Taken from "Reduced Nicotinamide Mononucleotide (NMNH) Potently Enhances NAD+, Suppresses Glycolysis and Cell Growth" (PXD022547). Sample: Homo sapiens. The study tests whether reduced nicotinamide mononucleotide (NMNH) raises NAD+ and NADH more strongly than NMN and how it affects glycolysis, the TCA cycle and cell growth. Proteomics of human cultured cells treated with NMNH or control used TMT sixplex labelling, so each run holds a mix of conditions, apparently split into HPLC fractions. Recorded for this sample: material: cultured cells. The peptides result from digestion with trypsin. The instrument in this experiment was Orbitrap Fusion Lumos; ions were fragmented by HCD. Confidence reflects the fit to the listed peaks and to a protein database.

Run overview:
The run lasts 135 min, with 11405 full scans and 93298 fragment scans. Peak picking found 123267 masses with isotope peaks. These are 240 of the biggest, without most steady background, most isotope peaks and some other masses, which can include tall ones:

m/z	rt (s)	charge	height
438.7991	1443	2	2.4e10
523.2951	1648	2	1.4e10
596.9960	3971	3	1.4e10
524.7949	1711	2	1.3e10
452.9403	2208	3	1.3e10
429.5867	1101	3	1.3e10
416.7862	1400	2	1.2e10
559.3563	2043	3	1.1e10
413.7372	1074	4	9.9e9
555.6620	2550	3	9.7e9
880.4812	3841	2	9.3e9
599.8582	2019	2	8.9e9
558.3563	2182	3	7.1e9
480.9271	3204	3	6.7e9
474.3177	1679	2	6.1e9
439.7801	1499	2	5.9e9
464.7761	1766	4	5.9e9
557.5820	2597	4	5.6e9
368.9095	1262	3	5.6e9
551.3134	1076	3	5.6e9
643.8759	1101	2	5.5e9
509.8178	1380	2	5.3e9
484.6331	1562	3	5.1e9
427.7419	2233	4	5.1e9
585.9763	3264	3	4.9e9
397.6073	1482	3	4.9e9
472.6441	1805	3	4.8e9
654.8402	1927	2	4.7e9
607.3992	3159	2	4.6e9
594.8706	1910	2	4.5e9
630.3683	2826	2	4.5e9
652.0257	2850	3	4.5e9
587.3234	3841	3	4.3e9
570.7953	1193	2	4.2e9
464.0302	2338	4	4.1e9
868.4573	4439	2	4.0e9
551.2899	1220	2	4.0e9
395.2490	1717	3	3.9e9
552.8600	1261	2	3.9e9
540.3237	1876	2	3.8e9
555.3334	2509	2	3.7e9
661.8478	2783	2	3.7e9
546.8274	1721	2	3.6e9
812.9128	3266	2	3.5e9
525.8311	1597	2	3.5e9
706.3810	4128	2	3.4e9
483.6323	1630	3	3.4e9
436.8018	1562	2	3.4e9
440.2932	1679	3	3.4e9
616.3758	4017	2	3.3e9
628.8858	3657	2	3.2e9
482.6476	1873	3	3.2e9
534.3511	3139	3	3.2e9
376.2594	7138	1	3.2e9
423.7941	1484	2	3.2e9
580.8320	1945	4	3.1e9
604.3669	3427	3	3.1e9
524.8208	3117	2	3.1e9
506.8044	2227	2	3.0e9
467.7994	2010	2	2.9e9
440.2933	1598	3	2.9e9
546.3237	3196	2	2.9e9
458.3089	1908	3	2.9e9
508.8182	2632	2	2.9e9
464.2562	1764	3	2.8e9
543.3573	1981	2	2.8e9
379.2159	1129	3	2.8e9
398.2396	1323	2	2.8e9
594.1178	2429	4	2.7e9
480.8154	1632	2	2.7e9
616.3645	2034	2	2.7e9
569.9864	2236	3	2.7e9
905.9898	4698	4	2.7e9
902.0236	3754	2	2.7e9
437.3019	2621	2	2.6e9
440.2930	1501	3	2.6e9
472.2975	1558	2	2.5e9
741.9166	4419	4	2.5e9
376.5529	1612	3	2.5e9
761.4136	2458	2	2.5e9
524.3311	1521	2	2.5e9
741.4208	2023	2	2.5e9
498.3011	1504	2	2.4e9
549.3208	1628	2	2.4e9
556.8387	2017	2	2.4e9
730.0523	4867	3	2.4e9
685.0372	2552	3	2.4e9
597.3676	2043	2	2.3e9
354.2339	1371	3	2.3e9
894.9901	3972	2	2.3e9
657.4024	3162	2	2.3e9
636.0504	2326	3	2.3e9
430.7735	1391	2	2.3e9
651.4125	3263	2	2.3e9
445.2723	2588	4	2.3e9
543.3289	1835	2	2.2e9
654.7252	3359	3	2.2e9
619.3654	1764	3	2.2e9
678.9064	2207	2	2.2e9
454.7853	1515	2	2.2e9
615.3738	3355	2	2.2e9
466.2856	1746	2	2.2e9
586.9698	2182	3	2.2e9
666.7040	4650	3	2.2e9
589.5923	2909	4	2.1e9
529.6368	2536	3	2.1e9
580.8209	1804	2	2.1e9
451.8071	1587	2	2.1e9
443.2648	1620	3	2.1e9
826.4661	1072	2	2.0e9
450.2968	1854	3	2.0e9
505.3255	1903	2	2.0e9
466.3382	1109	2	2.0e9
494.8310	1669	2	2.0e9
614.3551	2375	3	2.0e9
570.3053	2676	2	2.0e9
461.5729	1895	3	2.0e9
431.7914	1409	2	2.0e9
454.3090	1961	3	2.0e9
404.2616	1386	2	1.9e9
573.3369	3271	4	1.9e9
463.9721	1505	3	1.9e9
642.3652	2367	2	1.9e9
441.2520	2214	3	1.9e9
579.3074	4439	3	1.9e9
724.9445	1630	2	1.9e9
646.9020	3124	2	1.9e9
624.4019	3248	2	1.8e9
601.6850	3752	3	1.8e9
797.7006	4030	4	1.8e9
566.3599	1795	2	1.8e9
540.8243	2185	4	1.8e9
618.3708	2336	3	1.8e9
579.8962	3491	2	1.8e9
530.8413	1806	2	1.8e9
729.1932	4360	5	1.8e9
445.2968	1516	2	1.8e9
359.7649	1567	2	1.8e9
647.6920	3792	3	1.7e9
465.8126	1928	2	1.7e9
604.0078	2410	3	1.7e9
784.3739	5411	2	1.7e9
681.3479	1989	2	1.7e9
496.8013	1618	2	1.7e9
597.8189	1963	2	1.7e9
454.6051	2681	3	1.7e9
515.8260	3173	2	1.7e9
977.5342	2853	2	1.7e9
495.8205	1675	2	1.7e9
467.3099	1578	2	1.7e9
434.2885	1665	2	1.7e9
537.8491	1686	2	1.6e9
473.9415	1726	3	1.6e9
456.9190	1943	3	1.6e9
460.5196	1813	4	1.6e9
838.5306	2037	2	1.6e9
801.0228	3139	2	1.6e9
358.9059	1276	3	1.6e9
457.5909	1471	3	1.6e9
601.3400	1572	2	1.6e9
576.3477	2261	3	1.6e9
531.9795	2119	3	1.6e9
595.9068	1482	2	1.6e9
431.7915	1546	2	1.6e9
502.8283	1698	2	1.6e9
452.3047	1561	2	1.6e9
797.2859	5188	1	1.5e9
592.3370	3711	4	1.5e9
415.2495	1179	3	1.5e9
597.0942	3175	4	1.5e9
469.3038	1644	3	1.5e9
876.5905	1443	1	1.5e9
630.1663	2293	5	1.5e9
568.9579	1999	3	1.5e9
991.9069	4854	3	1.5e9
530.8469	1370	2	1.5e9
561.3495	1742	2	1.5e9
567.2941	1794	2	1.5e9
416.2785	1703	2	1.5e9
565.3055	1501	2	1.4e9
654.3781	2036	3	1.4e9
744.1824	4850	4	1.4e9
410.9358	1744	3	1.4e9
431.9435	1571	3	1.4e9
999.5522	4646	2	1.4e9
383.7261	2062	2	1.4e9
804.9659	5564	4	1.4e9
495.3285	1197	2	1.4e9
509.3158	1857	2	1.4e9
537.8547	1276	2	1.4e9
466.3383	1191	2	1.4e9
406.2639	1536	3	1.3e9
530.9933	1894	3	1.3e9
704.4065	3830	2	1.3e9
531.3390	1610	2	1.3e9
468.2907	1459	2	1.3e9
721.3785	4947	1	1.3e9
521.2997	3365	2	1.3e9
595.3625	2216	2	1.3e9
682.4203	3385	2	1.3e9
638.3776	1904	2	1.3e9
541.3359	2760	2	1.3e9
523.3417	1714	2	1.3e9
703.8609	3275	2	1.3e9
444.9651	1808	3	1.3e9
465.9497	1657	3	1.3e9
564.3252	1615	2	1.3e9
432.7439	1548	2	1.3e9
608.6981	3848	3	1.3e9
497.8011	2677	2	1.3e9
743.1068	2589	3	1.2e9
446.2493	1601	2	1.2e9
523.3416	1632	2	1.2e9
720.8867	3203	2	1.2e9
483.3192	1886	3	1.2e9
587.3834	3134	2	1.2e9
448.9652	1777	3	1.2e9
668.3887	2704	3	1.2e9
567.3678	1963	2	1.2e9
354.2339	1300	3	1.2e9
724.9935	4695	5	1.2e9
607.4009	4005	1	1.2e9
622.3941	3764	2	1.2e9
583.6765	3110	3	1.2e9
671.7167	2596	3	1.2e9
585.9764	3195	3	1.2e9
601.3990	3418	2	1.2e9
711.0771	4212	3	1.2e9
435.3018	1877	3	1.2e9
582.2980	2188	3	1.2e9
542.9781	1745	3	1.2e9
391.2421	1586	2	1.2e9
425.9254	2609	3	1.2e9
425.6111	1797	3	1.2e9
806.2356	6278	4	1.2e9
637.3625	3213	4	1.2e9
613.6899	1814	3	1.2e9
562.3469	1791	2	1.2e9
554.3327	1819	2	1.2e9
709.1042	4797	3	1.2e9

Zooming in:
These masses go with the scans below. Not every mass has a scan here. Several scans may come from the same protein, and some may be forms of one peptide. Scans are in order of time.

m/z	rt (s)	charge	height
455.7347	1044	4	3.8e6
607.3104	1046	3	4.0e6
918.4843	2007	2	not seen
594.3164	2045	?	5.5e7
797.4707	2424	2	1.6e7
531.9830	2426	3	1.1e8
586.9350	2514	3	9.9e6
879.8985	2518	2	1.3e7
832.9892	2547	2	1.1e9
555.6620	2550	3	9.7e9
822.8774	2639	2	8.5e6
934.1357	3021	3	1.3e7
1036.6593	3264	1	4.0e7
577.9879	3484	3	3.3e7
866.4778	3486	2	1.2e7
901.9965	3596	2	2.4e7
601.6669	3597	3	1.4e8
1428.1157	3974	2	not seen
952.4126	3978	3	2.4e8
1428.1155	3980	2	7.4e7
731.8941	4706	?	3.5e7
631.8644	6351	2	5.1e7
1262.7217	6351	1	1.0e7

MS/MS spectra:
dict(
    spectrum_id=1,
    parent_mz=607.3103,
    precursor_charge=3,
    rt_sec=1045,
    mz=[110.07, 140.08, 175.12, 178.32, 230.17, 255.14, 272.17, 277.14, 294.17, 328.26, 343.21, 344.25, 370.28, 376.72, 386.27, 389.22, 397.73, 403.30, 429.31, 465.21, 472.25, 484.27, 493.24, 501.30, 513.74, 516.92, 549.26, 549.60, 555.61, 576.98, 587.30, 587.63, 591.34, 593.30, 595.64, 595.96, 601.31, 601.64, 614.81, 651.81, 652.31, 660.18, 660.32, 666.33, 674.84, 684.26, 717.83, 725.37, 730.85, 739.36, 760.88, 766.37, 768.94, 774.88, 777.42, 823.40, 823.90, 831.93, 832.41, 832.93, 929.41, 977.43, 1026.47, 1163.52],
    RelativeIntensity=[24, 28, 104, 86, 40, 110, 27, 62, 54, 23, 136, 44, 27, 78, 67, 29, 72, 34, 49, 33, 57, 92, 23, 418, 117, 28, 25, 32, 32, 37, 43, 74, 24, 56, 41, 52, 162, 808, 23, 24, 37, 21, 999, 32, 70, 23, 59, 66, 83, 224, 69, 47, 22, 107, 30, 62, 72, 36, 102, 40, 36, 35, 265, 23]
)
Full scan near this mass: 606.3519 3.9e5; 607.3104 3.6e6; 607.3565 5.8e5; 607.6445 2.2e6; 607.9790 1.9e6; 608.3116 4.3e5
Ions assigned: 175.12 is y1 +R, 272.17 is y2 +P, 343.21 is y3 +A, 472.25 is y4 +E, 929.41 is y8, 465.21 is y8^2+, 1026.47 is y9 +P, 513.74 is y9^2+, 660.32 is y11^2+ +HR, 717.83 is y12^2+ +D, 386.27 is b1 +(+229.16)-R, 501.30 is b2 +D, 397.73 is b4^2+ +HR, 674.84 is b9^2+, 739.36 is b10^2+ +E, 774.88 is b11^2+ +A, 823.40 is b12^2+ +P, 255.14 is y2-NH3, 651.81 is y11-NH3^2+, 484.27 is b2-NH3, 389.22 is b4-NH3^2+, 666.33 is b9-NH3^2+, 730.85 is b10-NH3^2+, 766.37 is b11-NH3^2+, 601.31 is precursor-H2O^3+, 601.64 is precursor-NH3^3+, 294.17 is int HR, 684.26 is int PPC(+57.02)AQ(+0.98)E, 110.07 is imm H, 230.17 is intact tag, 652.31 is y11-NH3^2+ 13C
Putative IDs:
1. (+229.16)-RDHRPPC(+57.02)AQ(+0.98)EAPR | good, 95%
From: Sequestosome-1 (SQSTM1, Q13501)

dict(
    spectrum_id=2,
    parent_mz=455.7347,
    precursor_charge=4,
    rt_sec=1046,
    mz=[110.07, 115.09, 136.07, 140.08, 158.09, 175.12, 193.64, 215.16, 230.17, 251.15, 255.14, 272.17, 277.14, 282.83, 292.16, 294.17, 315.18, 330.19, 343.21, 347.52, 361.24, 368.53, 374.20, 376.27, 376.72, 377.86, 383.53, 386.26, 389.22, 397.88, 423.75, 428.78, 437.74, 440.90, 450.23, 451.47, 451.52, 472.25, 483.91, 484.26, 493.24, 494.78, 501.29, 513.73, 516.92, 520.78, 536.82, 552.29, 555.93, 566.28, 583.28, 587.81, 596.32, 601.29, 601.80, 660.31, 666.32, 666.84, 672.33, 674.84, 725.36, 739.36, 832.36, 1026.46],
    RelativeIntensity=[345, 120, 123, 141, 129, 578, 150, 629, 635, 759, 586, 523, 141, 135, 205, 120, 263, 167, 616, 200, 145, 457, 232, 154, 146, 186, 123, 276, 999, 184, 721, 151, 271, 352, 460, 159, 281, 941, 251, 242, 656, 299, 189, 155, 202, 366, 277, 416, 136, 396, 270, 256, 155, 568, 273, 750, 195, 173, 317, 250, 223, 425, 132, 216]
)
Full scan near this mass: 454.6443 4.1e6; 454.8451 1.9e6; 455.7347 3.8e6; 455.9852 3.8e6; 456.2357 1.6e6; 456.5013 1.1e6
The same neutral mass as scan 1, in a different charge state and at about the same time. Recurring here: scan 1's b10^2+, y1, y2, y3, y4, y9, y9^2+ and y11^2+.
Ions assigned: 175.12 is y1 +R, 272.17 is y2 +P, 343.21 is y3 +A, 472.25 is y4 +E, 601.29 is y5 +Q(+0.98), 672.33 is y6 +A, 832.36 is y7 +C(+57.02), 1026.46 is y9 +PP, 513.73 is y9^2+, 660.31 is y11^2+ +HR, 193.64 is b1^2+ +(+229.16)-R, 501.29 is b2 +D, 251.15 is b2^2+, 494.78 is b6^2+, 330.19 is b6^3+, 383.53 is b7^3+ +C(+57.02), 674.84 is b9^2+ +AQ(+0.98), 450.23 is b9^3+, 739.36 is b10^2+ +E, 493.24 is b10^3+, 516.92 is b11^3+ +A, 158.09 is y1-NH3, 255.14 is y2-NH3, 583.28 is y5-H2O, 389.22 is b4-NH3^2+, 437.74 is b5-NH3^2+, 566.28 is b7-NH3^2+, 601.80 is b8-NH3^2+, 666.32 is b9-NH3^2+, 294.17 is int HR, 110.07 is imm H, 230.17 is intact tag
Putative IDs:
1. (+229.16)-RDHRPPC(+57.02)AQ(+0.98)EAPR | firm, 99%
From: Sequestosome-1 (SQSTM1, Q13501)

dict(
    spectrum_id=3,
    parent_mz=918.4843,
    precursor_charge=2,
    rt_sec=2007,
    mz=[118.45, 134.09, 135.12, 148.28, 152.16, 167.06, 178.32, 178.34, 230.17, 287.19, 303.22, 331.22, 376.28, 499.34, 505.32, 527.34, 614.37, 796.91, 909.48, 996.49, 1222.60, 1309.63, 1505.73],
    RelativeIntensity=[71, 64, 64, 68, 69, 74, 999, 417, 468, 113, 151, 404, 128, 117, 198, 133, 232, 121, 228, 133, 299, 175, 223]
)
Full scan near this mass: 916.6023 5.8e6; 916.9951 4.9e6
Ions assigned: 376.28 is y1 +K(+229.16), 505.32 is y2 +E, 909.48 is y6, 996.49 is y7 +S, 1222.60 is y9 +PE, 1309.63 is y10 +S, 1505.73 is y12 +PV, 331.22 is b1 +(+229.16)-T, 527.34 is b3 +PV, 614.37 is b4 +S, 303.22 is a1, 499.34 is a3, 230.17 is intact tag
Putative IDs:
1. (+229.16)-TPVSPESSSTEEK(+229.16) | firm, 99%
From: Sequestosome-1 (SQSTM1, Q13501)

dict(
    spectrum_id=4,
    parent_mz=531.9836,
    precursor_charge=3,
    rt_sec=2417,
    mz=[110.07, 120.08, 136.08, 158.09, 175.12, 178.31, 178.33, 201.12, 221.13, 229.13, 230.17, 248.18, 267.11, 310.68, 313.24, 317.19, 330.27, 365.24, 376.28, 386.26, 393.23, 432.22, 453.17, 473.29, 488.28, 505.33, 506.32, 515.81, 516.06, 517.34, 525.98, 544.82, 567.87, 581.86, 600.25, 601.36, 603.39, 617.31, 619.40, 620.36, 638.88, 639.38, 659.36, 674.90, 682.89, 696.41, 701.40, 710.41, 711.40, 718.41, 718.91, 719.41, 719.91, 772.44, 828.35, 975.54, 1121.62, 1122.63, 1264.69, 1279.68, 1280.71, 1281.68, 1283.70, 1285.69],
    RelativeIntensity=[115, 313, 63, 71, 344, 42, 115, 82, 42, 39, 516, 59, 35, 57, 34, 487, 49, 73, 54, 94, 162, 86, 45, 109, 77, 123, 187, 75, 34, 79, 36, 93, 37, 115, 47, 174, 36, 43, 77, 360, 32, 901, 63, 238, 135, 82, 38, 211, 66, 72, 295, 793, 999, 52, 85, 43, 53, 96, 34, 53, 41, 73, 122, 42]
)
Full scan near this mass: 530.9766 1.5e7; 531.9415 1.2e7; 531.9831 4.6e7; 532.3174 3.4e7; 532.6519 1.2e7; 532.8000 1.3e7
Ions assigned: 175.12 is y1 +R, 317.19 is y3 +AA, 432.22 is y4 +D, 975.54 is y7 +GK(+229.16)E, 488.28 is y7^2+, 544.82 is y8^2+ +L, 601.36 is y9^2+ +L, 393.23 is b1 +(+229.16)-Y, 506.32 is b2 +L, 619.40 is b3 +L, 517.34 is b5^2+ +GK(+229.16), 581.86 is b6^2+ +E, 639.38 is b7^2+ +D, 674.90 is b8^2+ +A, 710.41 is b9^2+ +A, 158.09 is y1-NH3, 229.13 is y2-NH3, 365.24 is a1, 525.98 is precursor-H2O^3+, 659.36 is int GK(+229.16)ED, 136.08 is imm Y, 230.17 is intact tag
Putative IDs:
1. (+229.16)-YLLGK(+229.16)EDAAR | firm, 99%
From: Sequestosome-1 (SQSTM1, Q13501)

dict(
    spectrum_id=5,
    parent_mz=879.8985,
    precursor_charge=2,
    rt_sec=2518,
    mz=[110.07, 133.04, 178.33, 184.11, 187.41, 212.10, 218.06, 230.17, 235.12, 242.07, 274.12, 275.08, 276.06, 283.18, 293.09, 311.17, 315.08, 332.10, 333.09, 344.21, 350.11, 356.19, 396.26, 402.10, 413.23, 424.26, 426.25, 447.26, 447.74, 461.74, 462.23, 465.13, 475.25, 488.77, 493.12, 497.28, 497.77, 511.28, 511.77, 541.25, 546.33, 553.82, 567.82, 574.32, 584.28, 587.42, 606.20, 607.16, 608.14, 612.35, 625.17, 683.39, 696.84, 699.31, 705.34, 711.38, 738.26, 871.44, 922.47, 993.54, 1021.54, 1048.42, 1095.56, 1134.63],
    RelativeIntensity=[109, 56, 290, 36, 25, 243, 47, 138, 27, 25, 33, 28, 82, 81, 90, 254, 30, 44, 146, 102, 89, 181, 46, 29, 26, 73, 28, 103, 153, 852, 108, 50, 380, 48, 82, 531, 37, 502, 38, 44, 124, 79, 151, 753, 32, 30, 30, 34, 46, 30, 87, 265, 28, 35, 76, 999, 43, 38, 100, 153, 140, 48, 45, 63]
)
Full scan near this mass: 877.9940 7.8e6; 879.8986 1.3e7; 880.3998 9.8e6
Ions assigned: 293.09 is y2 +C(+57.02)N, 350.11 is y3 +G, 625.17 is y5 +C(+57.02)D, 738.26 is y6 +I, 1048.42 is y9 +PNV, 344.21 is b1 +(+229.16)-N, 475.25 is b2 +M, 574.32 is b3 +V, 711.38 is b4 +H, 922.47 is b6 +PN, 461.74 is b6^2+, 1021.54 is b7 +V, 511.28 is b7^2+, 1134.63 is b8 +I, 567.82 is b8^2+, 705.34 is b10^2+ +C(+57.02)D, 276.06 is y2-NH3, 332.10 is y3-H2O, 333.09 is y3-NH3, 607.16 is y5-H2O, 608.14 is y5-NH3, 696.84 is b10-NH3^2+, 447.26 is a2, 546.33 is a3, 683.39 is a4, 993.54 is a7, 184.11 is int PN-CO, 212.10 is int PN, 218.06 is int GC(+57.02), 235.12 is int HP, 274.12 is int IC(+57.02), 311.17 is int PNV, 424.26 is int PNVI, 493.12 is int C(+57.02)DGC(+57.02), 584.28 is int PNVIC(+57.02), 699.31 is int PNVIC(+57.02)D, 110.07 is imm H, 133.04 is imm C(cam), 230.17 is intact tag
Putative IDs:
1. (+229.16)-NMVHPNVIC(+57.02)DGC(+57.02)N | firm, 99%
From: Sequestosome-1 (SQSTM1, Q13501)

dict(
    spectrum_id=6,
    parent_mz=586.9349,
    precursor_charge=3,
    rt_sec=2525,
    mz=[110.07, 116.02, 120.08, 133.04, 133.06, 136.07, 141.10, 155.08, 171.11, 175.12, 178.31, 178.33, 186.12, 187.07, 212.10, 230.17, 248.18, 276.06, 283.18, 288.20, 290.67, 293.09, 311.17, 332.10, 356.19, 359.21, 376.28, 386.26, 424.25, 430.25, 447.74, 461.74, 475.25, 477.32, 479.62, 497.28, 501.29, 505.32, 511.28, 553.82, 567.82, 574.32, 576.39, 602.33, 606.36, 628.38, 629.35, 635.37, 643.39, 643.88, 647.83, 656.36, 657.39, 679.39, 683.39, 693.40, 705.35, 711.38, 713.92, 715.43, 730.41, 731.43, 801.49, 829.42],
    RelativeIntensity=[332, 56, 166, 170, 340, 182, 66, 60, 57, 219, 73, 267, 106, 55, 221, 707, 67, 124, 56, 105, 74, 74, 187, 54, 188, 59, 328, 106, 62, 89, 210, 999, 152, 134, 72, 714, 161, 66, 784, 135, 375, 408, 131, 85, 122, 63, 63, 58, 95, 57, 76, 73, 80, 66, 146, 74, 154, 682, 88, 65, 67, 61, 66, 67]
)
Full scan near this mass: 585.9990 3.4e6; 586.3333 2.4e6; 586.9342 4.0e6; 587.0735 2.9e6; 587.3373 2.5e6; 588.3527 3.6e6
Same neutral mass as scan 5, in a different charge state and at about the same time. The peaks in common include scan 5's b2, b3, b4, b6^2+, b7^2+, b8^2+ and y2.
Ions assigned: 133.06 is y1 +N, 293.09 is y2 +C(+57.02), 475.25 is b2 +(+229.16)-NM, 574.32 is b3 +V, 711.38 is b4 +H, 356.19 is b4^2+, 461.74 is b6^2+ +PN, 511.28 is b7^2+ +V, 567.82 is b8^2+ +I, 647.83 is b9^2+ +C(+57.02), 276.06 is y2-NH3, 332.10 is y3-H2O, 683.39 is a4, 212.10 is int PN, 311.17 is int PNV, 110.07 is imm H, 133.04 is imm C(cam), 230.17 is intact tag
Putative IDs:
1. (+229.16)-NMVHPNVIC(+57.02)DGC(+57.02)N | firm, 99%
From: Sequestosome-1 (SQSTM1, Q13501)

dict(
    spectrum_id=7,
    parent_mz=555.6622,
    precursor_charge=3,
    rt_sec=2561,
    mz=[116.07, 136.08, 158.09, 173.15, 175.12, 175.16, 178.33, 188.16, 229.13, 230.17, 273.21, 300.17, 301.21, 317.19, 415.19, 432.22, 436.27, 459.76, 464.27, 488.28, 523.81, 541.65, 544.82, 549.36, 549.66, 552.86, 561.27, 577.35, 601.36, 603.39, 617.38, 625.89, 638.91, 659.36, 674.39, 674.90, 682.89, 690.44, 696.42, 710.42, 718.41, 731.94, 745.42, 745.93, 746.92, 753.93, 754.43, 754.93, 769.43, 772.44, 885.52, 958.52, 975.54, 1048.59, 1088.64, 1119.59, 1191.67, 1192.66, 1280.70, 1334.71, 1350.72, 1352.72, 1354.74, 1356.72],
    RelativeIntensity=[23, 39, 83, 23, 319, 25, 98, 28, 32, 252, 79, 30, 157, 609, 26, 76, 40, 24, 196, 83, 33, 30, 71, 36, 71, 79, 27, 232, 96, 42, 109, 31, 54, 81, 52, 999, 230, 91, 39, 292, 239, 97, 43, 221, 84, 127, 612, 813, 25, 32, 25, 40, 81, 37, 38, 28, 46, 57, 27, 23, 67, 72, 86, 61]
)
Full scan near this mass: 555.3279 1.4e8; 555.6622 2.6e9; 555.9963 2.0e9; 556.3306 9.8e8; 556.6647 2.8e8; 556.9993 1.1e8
Against scan 4, this peptide measures about 71.04 Da heavier. The peaks in common include that scan's y1, y3, y4, y7, y7^2+, y8^2+ and y9^2+. Moved by the same mass, divided by the ion's charge: scan 4's b1 to 464.27 (b2 here), b2 to 577.35 (b3 here), b3 to 690.44 (b4 here), b5^2+ to 552.86 (b6^2+ here), b6^2+ to 617.38 (b7^2+ here).
Ions assigned: 175.12 is y1 +R, 317.19 is y3 +AA, 432.22 is y4 +D, 561.27 is y5 +E, 459.76 is y6^2+ +K(+229.16), 975.54 is y7 +G, 488.28 is y7^2+, 544.82 is y8^2+ +L, 601.36 is y9^2+ +L, 682.89 is y10^2+ +Y, 301.21 is b1 +(+229.16)-A, 464.27 is b2 +Y, 577.35 is b3 +L, 690.44 is b4 +L, 552.86 is b6^2+ +GK(+229.16), 617.38 is b7^2+ +E, 674.90 is b8^2+ +D, 710.42 is b9^2+ +A, 745.93 is b10^2+ +A, 158.09 is y1-NH3, 229.13 is y2-NH3, 300.17 is y3-NH3, 415.19 is y4-NH3, 958.52 is y7-NH3, 273.21 is a1, 436.27 is a2, 549.36 is a3, 549.66 is precursor-H2O^3+, 659.36 is int GK(+229.16)ED, 136.08 is imm Y, 230.17 is intact tag
Putative IDs:
1. (+229.16)-AYLLGK(+229.16)EDAAR | firm, 99%
From: Sequestosome-1 (SQSTM1, Q13501)

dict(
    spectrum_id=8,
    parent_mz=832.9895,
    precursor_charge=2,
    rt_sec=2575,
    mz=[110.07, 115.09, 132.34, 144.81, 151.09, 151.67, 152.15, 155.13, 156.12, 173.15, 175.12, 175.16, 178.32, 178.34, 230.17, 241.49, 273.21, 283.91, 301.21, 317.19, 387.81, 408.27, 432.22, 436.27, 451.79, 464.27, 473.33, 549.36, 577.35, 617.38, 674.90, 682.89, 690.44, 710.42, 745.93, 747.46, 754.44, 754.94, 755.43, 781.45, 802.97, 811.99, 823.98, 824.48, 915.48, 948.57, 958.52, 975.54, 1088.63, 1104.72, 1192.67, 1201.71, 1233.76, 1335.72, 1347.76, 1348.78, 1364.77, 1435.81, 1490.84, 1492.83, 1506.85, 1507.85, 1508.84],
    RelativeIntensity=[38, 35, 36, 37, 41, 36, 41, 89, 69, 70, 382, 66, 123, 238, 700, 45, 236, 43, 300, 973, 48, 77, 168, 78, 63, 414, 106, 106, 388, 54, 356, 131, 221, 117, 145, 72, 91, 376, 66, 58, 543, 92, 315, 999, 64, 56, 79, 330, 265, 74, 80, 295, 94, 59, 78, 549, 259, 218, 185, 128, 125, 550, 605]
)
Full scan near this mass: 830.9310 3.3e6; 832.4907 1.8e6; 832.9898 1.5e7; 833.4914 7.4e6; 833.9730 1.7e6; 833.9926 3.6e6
Same neutral mass as scan 7, in a different charge state and at about the same time. The peaks in common include that scan's b8^2+, b9^2+, b10^2+, y1, y3, y4, y7 and y10^2+.
Ions assigned: 175.12 is y1 +R, 317.19 is y3 +AA, 432.22 is y4 +D, 975.54 is y7 +GK(+229.16)E, 1088.63 is y8 +L, 1201.71 is y9 +L, 1364.77 is y10 +Y, 682.89 is y10^2+, 301.21 is b1 +(+229.16)-A, 464.27 is b2 +Y, 577.35 is b3 +L, 690.44 is b4 +L, 747.46 is b5 +G, 1104.72 is b6 +K(+229.16), 1233.76 is b7 +E, 617.38 is b7^2+, 1348.78 is b8 +D, 674.90 is b8^2+, 710.42 is b9^2+ +A, 1490.84 is b10 +A, 745.93 is b10^2+, 958.52 is y7-NH3, 273.21 is a1, 436.27 is a2, 549.36 is a3, 823.98 is precursor-H2O^2+, 824.48 is precursor-NH3^2+, 230.17 is intact tag
Putative IDs:
1. (+229.16)-AYLLGK(+229.16)EDAAR | firm, 99%
From: Sequestosome-1 (SQSTM1, Q13501)

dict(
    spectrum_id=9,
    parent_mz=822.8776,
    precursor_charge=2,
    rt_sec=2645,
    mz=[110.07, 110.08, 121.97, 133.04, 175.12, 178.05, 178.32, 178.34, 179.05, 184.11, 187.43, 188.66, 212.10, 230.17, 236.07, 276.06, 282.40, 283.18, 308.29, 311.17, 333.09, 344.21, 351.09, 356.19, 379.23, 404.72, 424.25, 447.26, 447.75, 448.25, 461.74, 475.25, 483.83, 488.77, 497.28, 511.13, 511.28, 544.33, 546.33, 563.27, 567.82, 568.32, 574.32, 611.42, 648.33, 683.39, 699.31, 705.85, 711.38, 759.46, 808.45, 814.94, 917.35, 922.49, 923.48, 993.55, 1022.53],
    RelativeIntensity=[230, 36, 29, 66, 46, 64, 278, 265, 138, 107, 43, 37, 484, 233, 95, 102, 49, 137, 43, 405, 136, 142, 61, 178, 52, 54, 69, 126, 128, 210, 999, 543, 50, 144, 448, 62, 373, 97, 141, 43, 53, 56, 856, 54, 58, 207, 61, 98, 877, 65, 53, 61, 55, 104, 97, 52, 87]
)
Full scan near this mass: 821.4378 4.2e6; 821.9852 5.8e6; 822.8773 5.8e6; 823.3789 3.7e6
Relative to scan 5, the neutral mass is about 114.04 Da lighter. Recurring here: that scan's b1, b2, b3, b4, b6^2+, b7^2+ and b8^2+. Shifted by that mass: that scan's y2 to 179.05 (y1 here), y3 to 236.07 (y2 here), y5 to 511.13 (y4 here).
Ions assigned: 179.05 is y1 +C(+57.02), 236.07 is y2 +G, 351.09 is y3 +D, 511.13 is y4 +C(+57.02), 344.21 is b1 +(+229.16)-N, 475.25 is b2 +M, 574.32 is b3 +V, 711.38 is b4 +H, 461.74 is b6^2+ +PN, 511.28 is b7^2+ +V, 567.82 is b8^2+ +I, 333.09 is y3-H2O, 917.35 is y8-NH3, 447.26 is a2, 546.33 is a3, 683.39 is a4, 184.11 is int PN-CO, 212.10 is int PN, 276.06 is int C(+57.02)D, 311.17 is int PNV, 424.25 is int PNVI, 110.07 is imm H, 133.04 is imm C(cam), 230.17 is intact tag, 568.32 is b8^2+ 13C
Putative IDs:
1. (+229.16)-NMVHPNVIC(+57.02)DGC(+57.02) | firm, 99%
From: Sequestosome-1 (SQSTM1, Q13501)

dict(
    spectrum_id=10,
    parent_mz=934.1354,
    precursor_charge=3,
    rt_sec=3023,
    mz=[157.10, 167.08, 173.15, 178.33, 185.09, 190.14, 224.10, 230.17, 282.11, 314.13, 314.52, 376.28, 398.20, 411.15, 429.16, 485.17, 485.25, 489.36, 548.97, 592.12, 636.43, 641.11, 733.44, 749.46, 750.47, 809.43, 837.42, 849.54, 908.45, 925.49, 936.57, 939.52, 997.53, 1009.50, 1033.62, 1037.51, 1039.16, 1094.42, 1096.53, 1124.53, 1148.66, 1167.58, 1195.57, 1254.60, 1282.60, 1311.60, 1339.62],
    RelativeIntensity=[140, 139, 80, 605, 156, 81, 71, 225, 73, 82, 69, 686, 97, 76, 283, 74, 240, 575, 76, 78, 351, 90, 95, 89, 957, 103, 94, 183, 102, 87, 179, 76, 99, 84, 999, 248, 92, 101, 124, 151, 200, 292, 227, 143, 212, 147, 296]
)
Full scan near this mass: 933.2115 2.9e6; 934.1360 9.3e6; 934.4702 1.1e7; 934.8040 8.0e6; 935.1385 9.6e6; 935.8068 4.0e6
Ions assigned: 376.28 is y1 +K(+229.16), 489.36 is y2 +L, 636.43 is y3 +F, 750.47 is y4 +N, 849.54 is y5 +V, 936.57 is y6 +S, 1033.62 is y7 +P, 1148.66 is y8 +D, 485.25 is b5, 837.42 is b9, 908.45 is b10 +A, 1037.51 is b11 +E, 1124.53 is b12 +S, 1195.57 is b13 +A, 1282.60 is b14 +S, 1339.62 is b15 +G, 733.44 is y4-NH3, 809.43 is a9, 1009.50 is a11, 1096.53 is a12, 1167.58 is a13, 157.10 is int PS-CO, 167.08 is int PS-H2O, 185.09 is int PS, 314.13 is int PSE, 398.20 is int PSVN, 429.16 is int PSED, 230.17 is intact tag
Putative IDs:
1. AGEARPGPTAESASGPSEDPSVNFLK(+229.16) | firm, 99%
From: Sequestosome-1 (SQSTM1, Q13501)

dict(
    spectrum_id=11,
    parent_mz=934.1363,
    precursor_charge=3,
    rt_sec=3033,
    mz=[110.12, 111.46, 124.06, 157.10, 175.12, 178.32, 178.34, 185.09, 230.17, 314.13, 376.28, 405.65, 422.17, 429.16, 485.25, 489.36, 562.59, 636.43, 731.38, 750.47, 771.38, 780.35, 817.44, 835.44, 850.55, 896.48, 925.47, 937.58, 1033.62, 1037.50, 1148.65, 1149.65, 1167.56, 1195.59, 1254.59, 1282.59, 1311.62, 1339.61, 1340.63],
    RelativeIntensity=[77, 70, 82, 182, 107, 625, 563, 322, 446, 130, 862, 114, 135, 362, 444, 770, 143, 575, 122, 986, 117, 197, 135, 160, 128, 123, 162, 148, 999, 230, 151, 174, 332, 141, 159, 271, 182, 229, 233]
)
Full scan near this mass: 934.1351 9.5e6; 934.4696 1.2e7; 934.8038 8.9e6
Same precursor as scan 10 and at about the same time. Recurring here: that scan's b11, b14, y1, y2, y3, y4, y7 and y8.
Ions assigned: 376.28 is y1 +K(+229.16), 489.36 is y2 +L, 636.43 is y3 +F, 750.47 is y4 +N, 1033.62 is y7 +PSV, 1148.65 is y8 +D, 485.25 is b5, 1037.50 is b11, 1282.59 is b14 +SAS, 157.10 is int PS-CO, 185.09 is int PS, 314.13 is int PSE, 429.16 is int PSED, 230.17 is intact tag, 1149.65 is y8 13C
Putative IDs:
1. AGEARPGPTAESASGPSEDPSVNFLK(+229.16) | good, 90%
From: Sequestosome-1 (SQSTM1, Q13501)

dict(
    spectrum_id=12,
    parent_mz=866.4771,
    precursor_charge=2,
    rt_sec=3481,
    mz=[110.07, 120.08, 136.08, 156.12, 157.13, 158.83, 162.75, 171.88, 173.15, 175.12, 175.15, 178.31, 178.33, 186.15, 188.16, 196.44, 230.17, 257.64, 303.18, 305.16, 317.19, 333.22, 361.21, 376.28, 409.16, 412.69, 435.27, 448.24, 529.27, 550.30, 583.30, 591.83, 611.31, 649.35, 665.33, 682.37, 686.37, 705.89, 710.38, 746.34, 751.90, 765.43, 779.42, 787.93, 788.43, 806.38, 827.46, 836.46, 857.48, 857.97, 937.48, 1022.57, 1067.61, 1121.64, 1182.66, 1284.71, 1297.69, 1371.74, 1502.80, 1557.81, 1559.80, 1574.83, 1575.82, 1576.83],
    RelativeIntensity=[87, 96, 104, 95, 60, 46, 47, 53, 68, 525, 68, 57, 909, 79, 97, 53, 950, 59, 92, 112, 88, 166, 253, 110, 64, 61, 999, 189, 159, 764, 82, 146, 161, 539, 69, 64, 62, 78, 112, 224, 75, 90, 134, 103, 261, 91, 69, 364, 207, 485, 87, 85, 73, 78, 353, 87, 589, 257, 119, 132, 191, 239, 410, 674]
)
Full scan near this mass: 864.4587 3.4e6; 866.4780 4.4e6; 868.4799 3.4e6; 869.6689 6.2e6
Ions assigned: 175.12 is y1 +R, 435.27 is y3 +IF, 550.30 is y4 +D, 665.33 is y5 +D, 1022.57 is y6 +K(+229.16), 1121.64 is y7 +V, 1284.71 is y8 +Y, 1371.74 is y9 +S, 686.37 is y9^2+, 361.21 is b1 +(+229.16)-M, 448.24 is b2 +S, 611.31 is b3 +Y, 710.38 is b4 +V, 1182.66 is b6 +K(+229.16)D, 591.83 is b6^2+, 1297.69 is b7 +D, 649.35 is b7^2+, 705.89 is b8^2+ +I, 1557.81 is b9 +F, 779.42 is b9^2+, 305.16 is y2-NH3, 333.22 is a1, 583.30 is a3, 857.48 is precursor-H2O^2+, 857.97 is precursor-NH3^2+, 120.08 is imm F, 136.08 is imm Y, 230.17 is intact tag
Putative IDs:
1. (+229.16)-MSYVK(+229.16)DDIFR | firm, 99%
From: Sequestosome-1 (SQSTM1, Q13501)

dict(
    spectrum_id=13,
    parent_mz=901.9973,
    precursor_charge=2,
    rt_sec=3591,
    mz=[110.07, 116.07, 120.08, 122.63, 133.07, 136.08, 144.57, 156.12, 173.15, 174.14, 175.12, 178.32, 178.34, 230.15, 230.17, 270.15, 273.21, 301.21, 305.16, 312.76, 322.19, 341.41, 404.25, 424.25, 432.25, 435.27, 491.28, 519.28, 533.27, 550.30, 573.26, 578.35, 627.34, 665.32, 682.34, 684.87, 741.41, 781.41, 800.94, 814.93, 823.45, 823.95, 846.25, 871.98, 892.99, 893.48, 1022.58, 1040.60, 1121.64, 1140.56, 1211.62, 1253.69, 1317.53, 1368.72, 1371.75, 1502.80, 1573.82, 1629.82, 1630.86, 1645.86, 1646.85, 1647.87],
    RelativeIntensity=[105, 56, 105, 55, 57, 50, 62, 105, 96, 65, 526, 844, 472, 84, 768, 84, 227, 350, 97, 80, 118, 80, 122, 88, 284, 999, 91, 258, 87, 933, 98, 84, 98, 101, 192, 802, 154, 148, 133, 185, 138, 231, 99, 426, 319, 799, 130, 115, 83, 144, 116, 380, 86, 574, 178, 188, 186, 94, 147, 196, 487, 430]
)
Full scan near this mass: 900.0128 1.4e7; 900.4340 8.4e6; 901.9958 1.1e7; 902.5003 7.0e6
Relative to scan 12, the neutral mass is about 71.04 Da heavier. Recurring here: that scan's y1, y3, y4, y5, y6, y7 and y9. Shifted by that mass: that scan's b1 to 432.25 (b2 here), b2 to 519.28 (b3 here), b3 to 682.34 (b4 here), b4 to 781.41 (b5 here), b6 to 1253.69 (b7 here).
Ions assigned: 175.12 is y1 +R, 322.19 is y2 +F, 435.27 is y3 +I, 550.30 is y4 +D, 665.32 is y5 +D, 1022.58 is y6 +K(+229.16), 1121.64 is y7 +V, 1371.75 is y9 +SY, 1502.80 is y10 +M, 301.21 is b1 +(+229.16)-A, 432.25 is b2 +M, 519.28 is b3 +S, 682.34 is b4 +Y, 781.41 is b5 +V, 1253.69 is b7 +K(+229.16)D, 627.34 is b7^2+, 1368.72 is b8 +D, 684.87 is b8^2+, 741.41 is b9^2+ +I, 814.93 is b10^2+ +F, 305.16 is y2-NH3, 533.27 is y4-NH3, 273.21 is a1, 404.25 is a2, 491.28 is a3, 892.99 is precursor-H2O^2+, 893.48 is precursor-NH3^2+, 120.08 is imm F, 136.08 is imm Y, 230.17 is intact tag
Putative IDs:
1. (+229.16)-AMSYVK(+229.16)DDIFR | firm, 99%
From: Sequestosome-1 (SQSTM1, Q13501)

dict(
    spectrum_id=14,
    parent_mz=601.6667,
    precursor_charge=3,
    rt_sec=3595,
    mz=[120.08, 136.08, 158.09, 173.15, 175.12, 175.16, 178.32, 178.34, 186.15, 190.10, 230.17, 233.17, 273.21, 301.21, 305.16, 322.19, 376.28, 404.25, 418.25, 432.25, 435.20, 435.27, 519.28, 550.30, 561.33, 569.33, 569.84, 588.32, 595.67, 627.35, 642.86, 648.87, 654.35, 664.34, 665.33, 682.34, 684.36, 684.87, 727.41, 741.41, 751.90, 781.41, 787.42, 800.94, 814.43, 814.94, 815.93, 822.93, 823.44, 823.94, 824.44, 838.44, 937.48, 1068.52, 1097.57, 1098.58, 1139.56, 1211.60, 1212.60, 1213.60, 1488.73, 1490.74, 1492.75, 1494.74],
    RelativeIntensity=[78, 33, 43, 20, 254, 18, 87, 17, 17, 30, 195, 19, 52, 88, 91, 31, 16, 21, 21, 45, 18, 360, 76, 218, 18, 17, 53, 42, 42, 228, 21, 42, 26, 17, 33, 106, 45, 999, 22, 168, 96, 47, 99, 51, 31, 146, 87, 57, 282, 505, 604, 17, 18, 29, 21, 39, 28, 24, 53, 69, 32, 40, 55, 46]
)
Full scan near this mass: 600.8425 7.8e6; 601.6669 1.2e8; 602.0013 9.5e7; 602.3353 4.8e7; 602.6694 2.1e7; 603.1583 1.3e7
Same neutral mass as scan 13, in a different charge state and at about the same time. The peaks in common include scan 13's b8^2+, b9^2+, b10^2+, y1, y2, y3, y4 and y5.
Ions assigned: 175.12 is y1 +R, 322.19 is y2 +F, 435.27 is y3 +I, 550.30 is y4 +D, 665.33 is y5 +D, 561.33 is y7^2+ +VK(+229.16), 642.86 is y8^2+ +Y, 751.90 is y10^2+ +MS, 301.21 is b1 +(+229.16)-A, 432.25 is b2 +M, 519.28 is b3 +S, 682.34 is b4 +Y, 781.41 is b5 +V, 569.84 is b6^2+ +K(+229.16), 627.35 is b7^2+ +D, 684.87 is b8^2+ +D, 741.41 is b9^2+ +I, 814.94 is b10^2+ +F, 158.09 is y1-NH3, 305.16 is y2-NH3, 418.25 is y3-NH3, 664.34 is b4-H2O, 273.21 is a1, 404.25 is a2, 654.35 is a4, 595.67 is precursor-H2O^3+, 588.32 is int K(+229.16)DD, 120.08 is imm F, 136.08 is imm Y, 230.17 is intact tag
Putative IDs:
1. (+229.16)-AMSYVK(+229.16)DDIFR | firm, 99%
From: Sequestosome-1 (SQSTM1, Q13501)

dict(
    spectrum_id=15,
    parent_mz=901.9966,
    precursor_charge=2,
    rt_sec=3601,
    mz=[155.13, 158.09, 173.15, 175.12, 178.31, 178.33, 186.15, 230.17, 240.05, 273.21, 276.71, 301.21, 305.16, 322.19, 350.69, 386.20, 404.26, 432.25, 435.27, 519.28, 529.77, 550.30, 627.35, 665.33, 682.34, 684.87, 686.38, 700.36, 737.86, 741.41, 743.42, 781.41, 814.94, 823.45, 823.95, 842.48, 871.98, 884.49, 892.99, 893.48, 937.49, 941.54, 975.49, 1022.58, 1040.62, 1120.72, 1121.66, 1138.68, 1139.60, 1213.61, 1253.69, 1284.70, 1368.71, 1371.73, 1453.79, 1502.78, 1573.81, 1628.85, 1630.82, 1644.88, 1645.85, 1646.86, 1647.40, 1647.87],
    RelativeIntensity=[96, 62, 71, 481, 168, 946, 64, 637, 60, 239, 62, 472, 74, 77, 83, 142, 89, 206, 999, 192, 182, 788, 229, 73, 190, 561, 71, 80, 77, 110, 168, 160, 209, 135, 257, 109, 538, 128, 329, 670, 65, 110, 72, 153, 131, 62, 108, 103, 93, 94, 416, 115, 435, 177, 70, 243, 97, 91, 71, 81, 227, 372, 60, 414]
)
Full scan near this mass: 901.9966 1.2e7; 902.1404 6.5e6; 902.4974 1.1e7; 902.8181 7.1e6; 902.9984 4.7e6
The same neutral mass as scan 14, at another charge and at about the same time. Recurring here: scan 14's b8^2+, b9^2+, b10^2+, y1, y2, y3, y4 and y5.
Ions assigned: 175.12 is y1 +R, 322.19 is y2 +F, 435.27 is y3 +I, 550.30 is y4 +D, 665.33 is y5 +D, 1022.58 is y6 +K(+229.16), 1121.66 is y7 +V, 1284.70 is y8 +Y, 1371.73 is y9 +S, 686.38 is y9^2+, 1502.78 is y10 +M, 301.21 is b1 +(+229.16)-A, 432.25 is b2 +M, 519.28 is b3 +S, 682.34 is b4 +Y, 781.41 is b5 +V, 1138.68 is b6 +K(+229.16), 1253.69 is b7 +D, 627.35 is b7^2+, 1368.71 is b8 +D, 684.87 is b8^2+, 741.41 is b9^2+ +I, 1628.85 is b10 +F, 814.94 is b10^2+, 158.09 is y1-NH3, 305.16 is y2-NH3, 273.21 is a1, 404.26 is a2, 892.99 is precursor-H2O^2+, 893.48 is precursor-NH3^2+, 230.17 is intact tag
Putative IDs:
1. (+229.16)-AMSYVK(+229.16)DDIFR | firm, 99%
From: Sequestosome-1 (SQSTM1, Q13501)

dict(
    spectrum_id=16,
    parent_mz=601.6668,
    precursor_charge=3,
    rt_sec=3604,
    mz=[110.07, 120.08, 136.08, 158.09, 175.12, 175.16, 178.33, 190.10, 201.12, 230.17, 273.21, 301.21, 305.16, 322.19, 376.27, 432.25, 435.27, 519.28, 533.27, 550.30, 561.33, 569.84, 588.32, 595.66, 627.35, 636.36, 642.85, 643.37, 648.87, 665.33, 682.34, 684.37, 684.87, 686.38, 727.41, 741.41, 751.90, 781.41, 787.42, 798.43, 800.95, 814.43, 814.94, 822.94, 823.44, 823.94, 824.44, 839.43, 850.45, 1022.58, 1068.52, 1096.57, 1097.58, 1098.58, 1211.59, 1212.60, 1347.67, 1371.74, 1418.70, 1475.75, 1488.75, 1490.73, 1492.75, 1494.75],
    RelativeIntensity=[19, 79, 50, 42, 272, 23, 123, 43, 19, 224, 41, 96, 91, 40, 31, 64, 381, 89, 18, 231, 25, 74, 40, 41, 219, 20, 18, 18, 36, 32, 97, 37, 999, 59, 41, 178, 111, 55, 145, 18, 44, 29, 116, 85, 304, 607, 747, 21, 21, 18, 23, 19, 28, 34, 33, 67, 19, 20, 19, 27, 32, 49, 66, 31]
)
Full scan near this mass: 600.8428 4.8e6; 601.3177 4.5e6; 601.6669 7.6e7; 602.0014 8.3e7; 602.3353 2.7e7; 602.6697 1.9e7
Same neutral mass as scan 15, in a different charge state and at about the same time. Recurring here: scan 15's y1, y2, y3, y4, y5, y6, y9 and y9^2+.
Ions assigned: 175.12 is y1 +R, 322.19 is y2 +F, 435.27 is y3 +I, 550.30 is y4 +D, 665.33 is y5 +D, 1022.58 is y6 +K(+229.16), 561.33 is y7^2+ +V, 642.85 is y8^2+ +Y, 1371.74 is y9 +S, 686.38 is y9^2+, 751.90 is y10^2+ +M, 301.21 is b1 +(+229.16)-A, 432.25 is b2 +M, 519.28 is b3 +S, 682.34 is b4 +Y, 781.41 is b5 +V, 569.84 is b6^2+ +K(+229.16), 627.35 is b7^2+ +D, 684.87 is b8^2+ +D, 741.41 is b9^2+ +I, 814.94 is b10^2+ +F, 158.09 is y1-NH3, 305.16 is y2-NH3, 533.27 is y4-NH3, 273.21 is a1, 595.66 is precursor-H2O^3+, 588.32 is int K(+229.16)DD, 120.08 is imm F, 136.08 is imm Y, 230.17 is intact tag
Putative IDs:
1. (+229.16)-AMSYVK(+229.16)DDIFR | firm, 99%
From: Sequestosome-1 (SQSTM1, Q13501)

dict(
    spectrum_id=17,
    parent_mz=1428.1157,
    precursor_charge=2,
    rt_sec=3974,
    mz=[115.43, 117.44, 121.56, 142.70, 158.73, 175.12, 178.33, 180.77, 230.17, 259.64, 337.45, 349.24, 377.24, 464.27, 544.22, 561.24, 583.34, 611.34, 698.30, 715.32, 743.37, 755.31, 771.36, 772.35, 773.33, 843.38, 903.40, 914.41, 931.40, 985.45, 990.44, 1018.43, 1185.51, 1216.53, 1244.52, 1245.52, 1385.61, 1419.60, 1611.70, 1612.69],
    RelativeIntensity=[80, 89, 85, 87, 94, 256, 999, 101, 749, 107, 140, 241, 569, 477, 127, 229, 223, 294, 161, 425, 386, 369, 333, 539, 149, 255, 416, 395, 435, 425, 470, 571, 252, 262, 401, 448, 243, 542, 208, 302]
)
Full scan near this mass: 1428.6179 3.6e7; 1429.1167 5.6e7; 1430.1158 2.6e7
Ions assigned: 175.12 is y1 +R, 561.24 is y4 +PC(+57.02)E, 715.32 is y6 +PG, 772.35 is y7 +G, 843.38 is y8 +A, 914.41 is y9 +A, 985.45 is y10 +A, 1385.61 is y14, 1611.70 is y16 +PE, 377.24 is b1 +(+229.16)-F, 464.27 is b2 +S, 611.34 is b3 +F, 771.36 is b4 +C(+57.02), 931.40 is b5 +C(+57.02), 1018.43 is b6 +S, 1244.52 is b8 +PE, 698.30 is y6-NH3, 755.31 is y7-NH3, 349.24 is a1, 583.34 is a3, 743.37 is a4, 903.40 is a5, 990.44 is a6, 1216.53 is a8, 1419.60 is precursor-NH3^2+, 230.17 is intact tag, 1245.52 is b8 13C, 1612.69 is y16 13C
Putative IDs:
1. (+229.16)-FSFC(+57.02)C(+57.02)SPEPEAEAEAAAGPGPC(+57.02)ER | firm, 99%
From: Sequestosome-1 (SQSTM1, Q13501)

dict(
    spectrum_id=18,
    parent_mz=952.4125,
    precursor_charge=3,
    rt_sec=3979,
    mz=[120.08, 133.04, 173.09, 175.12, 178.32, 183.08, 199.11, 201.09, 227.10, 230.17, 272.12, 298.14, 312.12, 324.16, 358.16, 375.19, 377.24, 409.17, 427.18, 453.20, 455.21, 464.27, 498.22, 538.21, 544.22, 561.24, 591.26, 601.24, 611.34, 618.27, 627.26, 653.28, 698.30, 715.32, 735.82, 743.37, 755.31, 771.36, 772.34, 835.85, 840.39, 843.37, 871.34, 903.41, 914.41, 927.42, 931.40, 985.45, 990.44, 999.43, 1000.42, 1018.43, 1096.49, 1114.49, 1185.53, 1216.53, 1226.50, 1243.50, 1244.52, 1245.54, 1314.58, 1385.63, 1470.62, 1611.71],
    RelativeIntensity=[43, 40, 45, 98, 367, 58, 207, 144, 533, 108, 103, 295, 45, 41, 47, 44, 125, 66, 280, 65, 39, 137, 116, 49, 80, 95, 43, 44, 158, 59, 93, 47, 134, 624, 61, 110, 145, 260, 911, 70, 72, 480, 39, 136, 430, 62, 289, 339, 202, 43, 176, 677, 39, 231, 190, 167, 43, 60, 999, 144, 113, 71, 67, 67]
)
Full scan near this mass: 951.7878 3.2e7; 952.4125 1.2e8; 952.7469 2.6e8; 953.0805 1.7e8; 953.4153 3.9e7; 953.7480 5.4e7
The same neutral mass as scan 17, at another charge and at about the same time. Shared peaks include scan 17's y4, y6, y7, y8, y9, y10, y14 and y16.
Ions assigned: 175.12 is y1 +R, 561.24 is y4 +PC(+57.02)E, 618.27 is y5 +G, 715.32 is y6 +P, 358.16 is y6^2+, 772.34 is y7 +G, 843.37 is y8 +A, 914.41 is y9 +A, 985.45 is y10 +A, 1114.49 is y11 +E, 1185.53 is y12 +A, 1314.58 is y13 +E, 1385.63 is y14 +A, 1611.71 is y16 +PE, 377.24 is b1 +(+229.16)-F, 464.27 is b2 +S, 611.34 is b3 +F, 931.40 is b5 +C(+57.02)C(+57.02), 1018.43 is b6 +S, 1244.52 is b8 +PE, 1470.62 is b10 +PE, 544.22 is y4-NH3, 272.12 is y4-H2O^2+, 601.24 is y5-NH3, 698.30 is y6-NH3, 755.31 is y7-NH3, 1096.49 is y11-H2O, 1000.42 is b6-H2O, 903.41 is a5, 990.44 is a6, 1216.53 is a8, 173.09 is int EA-CO, 183.08 is int EA-H2O, 199.11 is int PE-CO, 201.09 is int EA, 227.10 is int PE, 298.14 is int PEA, 427.18 is int EPEA, 453.20 is int PEPE, 498.22 is int PEAEA, 627.26 is int PEAEAE, 653.28 is int PEPEAE, 120.08 is imm F, 133.04 is imm C(cam), 230.17 is intact tag
Putative IDs:
1. (+229.16)-FSFC(+57.02)C(+57.02)SPEPEAEAEAAAGPGPC(+57.02)ER | firm, 99%
From: Sequestosome-1 (SQSTM1, Q13501)

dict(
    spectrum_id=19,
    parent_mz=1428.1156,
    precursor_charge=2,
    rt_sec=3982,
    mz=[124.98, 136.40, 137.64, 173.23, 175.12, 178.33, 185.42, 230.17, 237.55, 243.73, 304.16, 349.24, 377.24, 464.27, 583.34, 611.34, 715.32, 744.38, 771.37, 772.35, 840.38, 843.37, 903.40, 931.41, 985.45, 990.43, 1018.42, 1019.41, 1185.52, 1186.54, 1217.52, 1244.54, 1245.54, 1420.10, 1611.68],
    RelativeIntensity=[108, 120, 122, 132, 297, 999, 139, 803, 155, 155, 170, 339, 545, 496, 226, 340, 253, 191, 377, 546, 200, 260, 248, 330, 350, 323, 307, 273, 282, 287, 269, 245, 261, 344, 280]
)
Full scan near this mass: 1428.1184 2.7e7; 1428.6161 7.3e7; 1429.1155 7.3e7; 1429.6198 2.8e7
Same precursor as scan 17 and at about the same time. The peaks in common include scan 17's b6, b8, y1, y6, y7, y8, y10 and y16.
Ions assigned: 175.12 is y1 +R, 304.16 is y2 +E, 715.32 is y6, 772.35 is y7 +G, 843.37 is y8 +A, 985.45 is y10 +AA, 1185.52 is y12 +AE, 1611.68 is y16, 377.24 is b1 +(+229.16)-F, 464.27 is b2 +S, 611.34 is b3 +F, 771.37 is b4 +C(+57.02), 931.41 is b5 +C(+57.02), 1018.42 is b6 +S, 1244.54 is b8 +PE, 349.24 is a1, 583.34 is a3, 990.43 is a6, 230.17 is intact tag, 1245.54 is b8 13C
Putative IDs:
1. (+229.16)-FSFC(+57.02)C(+57.02)SPEPEAEAEAAAGPGPC(+57.02)ER | firm, 99%
From: Sequestosome-1 (SQSTM1, Q13501)

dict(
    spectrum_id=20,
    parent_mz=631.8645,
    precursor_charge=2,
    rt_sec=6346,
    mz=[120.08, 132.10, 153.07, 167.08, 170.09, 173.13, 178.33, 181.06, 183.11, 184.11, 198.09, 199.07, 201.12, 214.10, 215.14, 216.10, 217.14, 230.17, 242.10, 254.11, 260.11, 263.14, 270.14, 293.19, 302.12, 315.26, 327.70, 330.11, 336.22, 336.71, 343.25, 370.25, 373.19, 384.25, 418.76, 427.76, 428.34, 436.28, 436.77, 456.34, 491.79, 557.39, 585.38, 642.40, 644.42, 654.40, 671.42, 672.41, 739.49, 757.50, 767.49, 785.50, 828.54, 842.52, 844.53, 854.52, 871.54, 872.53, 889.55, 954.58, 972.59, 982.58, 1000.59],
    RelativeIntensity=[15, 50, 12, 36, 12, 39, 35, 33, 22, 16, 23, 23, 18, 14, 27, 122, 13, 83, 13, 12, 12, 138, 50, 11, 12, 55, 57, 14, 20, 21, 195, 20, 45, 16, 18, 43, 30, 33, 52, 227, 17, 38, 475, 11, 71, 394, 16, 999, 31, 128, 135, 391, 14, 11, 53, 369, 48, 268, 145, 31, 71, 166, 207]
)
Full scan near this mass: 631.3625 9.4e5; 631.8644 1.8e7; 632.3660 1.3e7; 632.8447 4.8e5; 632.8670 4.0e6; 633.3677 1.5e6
Ions assigned: 132.10 is y1 +L, 263.14 is y2 +M, 343.25 is b1 +(+229.16)-L, 456.34 is b2 +I, 585.38 is b3 +E, 672.41 is b4 +S, 785.50 is b5 +L, 872.53 is b6 +S, 1000.59 is b7 +Q, 373.19 is y3-H2O, 654.40 is b4-H2O, 767.49 is b5-H2O, 854.52 is b6-H2O, 982.58 is b7-H2O, 315.26 is a1, 428.34 is a2, 557.39 is a3, 644.42 is a4, 757.50 is a5, 844.53 is a6, 972.59 is a7, 173.13 is int SL-CO, 183.11 is int SL-H2O, 198.09 is int SQ-H2O, 201.12 is int SL, 216.10 is int SQ, 260.11 is int QM, 230.17 is intact tag
Putative IDs:
1. (+229.16)-LIESLSQML | firm, 99%
From: Sequestosome-1 (SQSTM1, Q13501)

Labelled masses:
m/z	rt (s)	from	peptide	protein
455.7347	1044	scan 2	(+229.16)-RDHRPPC(+57.02)AQ(+0.98)EAPR	SQSTM1
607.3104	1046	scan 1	(+229.16)-RDHRPPC(+57.02)AQ(+0.98)EAPR	SQSTM1
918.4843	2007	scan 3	(+229.16)-TPVSPESSSTEEK(+229.16)	SQSTM1
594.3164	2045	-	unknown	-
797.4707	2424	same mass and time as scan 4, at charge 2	(+229.16)-YLLGK(+229.16)EDAAR	SQSTM1
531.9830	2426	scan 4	(+229.16)-YLLGK(+229.16)EDAAR	SQSTM1
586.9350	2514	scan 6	(+229.16)-NMVHPNVIC(+57.02)DGC(+57.02)N	SQSTM1
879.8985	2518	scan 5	(+229.16)-NMVHPNVIC(+57.02)DGC(+57.02)N	SQSTM1
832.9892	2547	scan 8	(+229.16)-AYLLGK(+229.16)EDAAR	SQSTM1
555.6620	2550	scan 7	(+229.16)-AYLLGK(+229.16)EDAAR	SQSTM1
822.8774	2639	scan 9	(+229.16)-NMVHPNVIC(+57.02)DGC(+57.02)	SQSTM1
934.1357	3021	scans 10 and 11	AGEARPGPTAESASGPSEDPSVNFLK(+229.16)	SQSTM1
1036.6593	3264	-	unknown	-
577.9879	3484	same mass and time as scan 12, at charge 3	(+229.16)-MSYVK(+229.16)DDIFR	SQSTM1
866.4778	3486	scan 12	(+229.16)-MSYVK(+229.16)DDIFR	SQSTM1
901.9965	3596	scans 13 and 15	(+229.16)-AMSYVK(+229.16)DDIFR	SQSTM1
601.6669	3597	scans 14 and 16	(+229.16)-AMSYVK(+229.16)DDIFR	SQSTM1
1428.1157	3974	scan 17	(+229.16)-FSFC(+57.02)C(+57.02)SPEPEAEAEAAAGPGPC(+57.02)ER	SQSTM1
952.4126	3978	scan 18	(+229.16)-FSFC(+57.02)C(+57.02)SPEPEAEAEAAAGPGPC(+57.02)ER	SQSTM1
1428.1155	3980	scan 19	(+229.16)-FSFC(+57.02)C(+57.02)SPEPEAEAEAAAGPGPC(+57.02)ER	SQSTM1
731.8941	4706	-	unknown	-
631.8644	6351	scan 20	(+229.16)-LIESLSQML	SQSTM1
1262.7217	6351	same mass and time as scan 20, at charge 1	(+229.16)-LIESLSQML	SQSTM1

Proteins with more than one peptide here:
- Scans 1, 2, 3, 4, 5, 6, 7, 8, 9, 10, 11, 12, 13, 14, 15, 16, 17, 18, 19 and 20: 11 peptides of Sequestosome-1 (SQSTM1, Q13501). These scans cover residues 8-18, 23-46, 86-96, 107-132, 213-238, 269-281 and 394-402 of its 440 residues.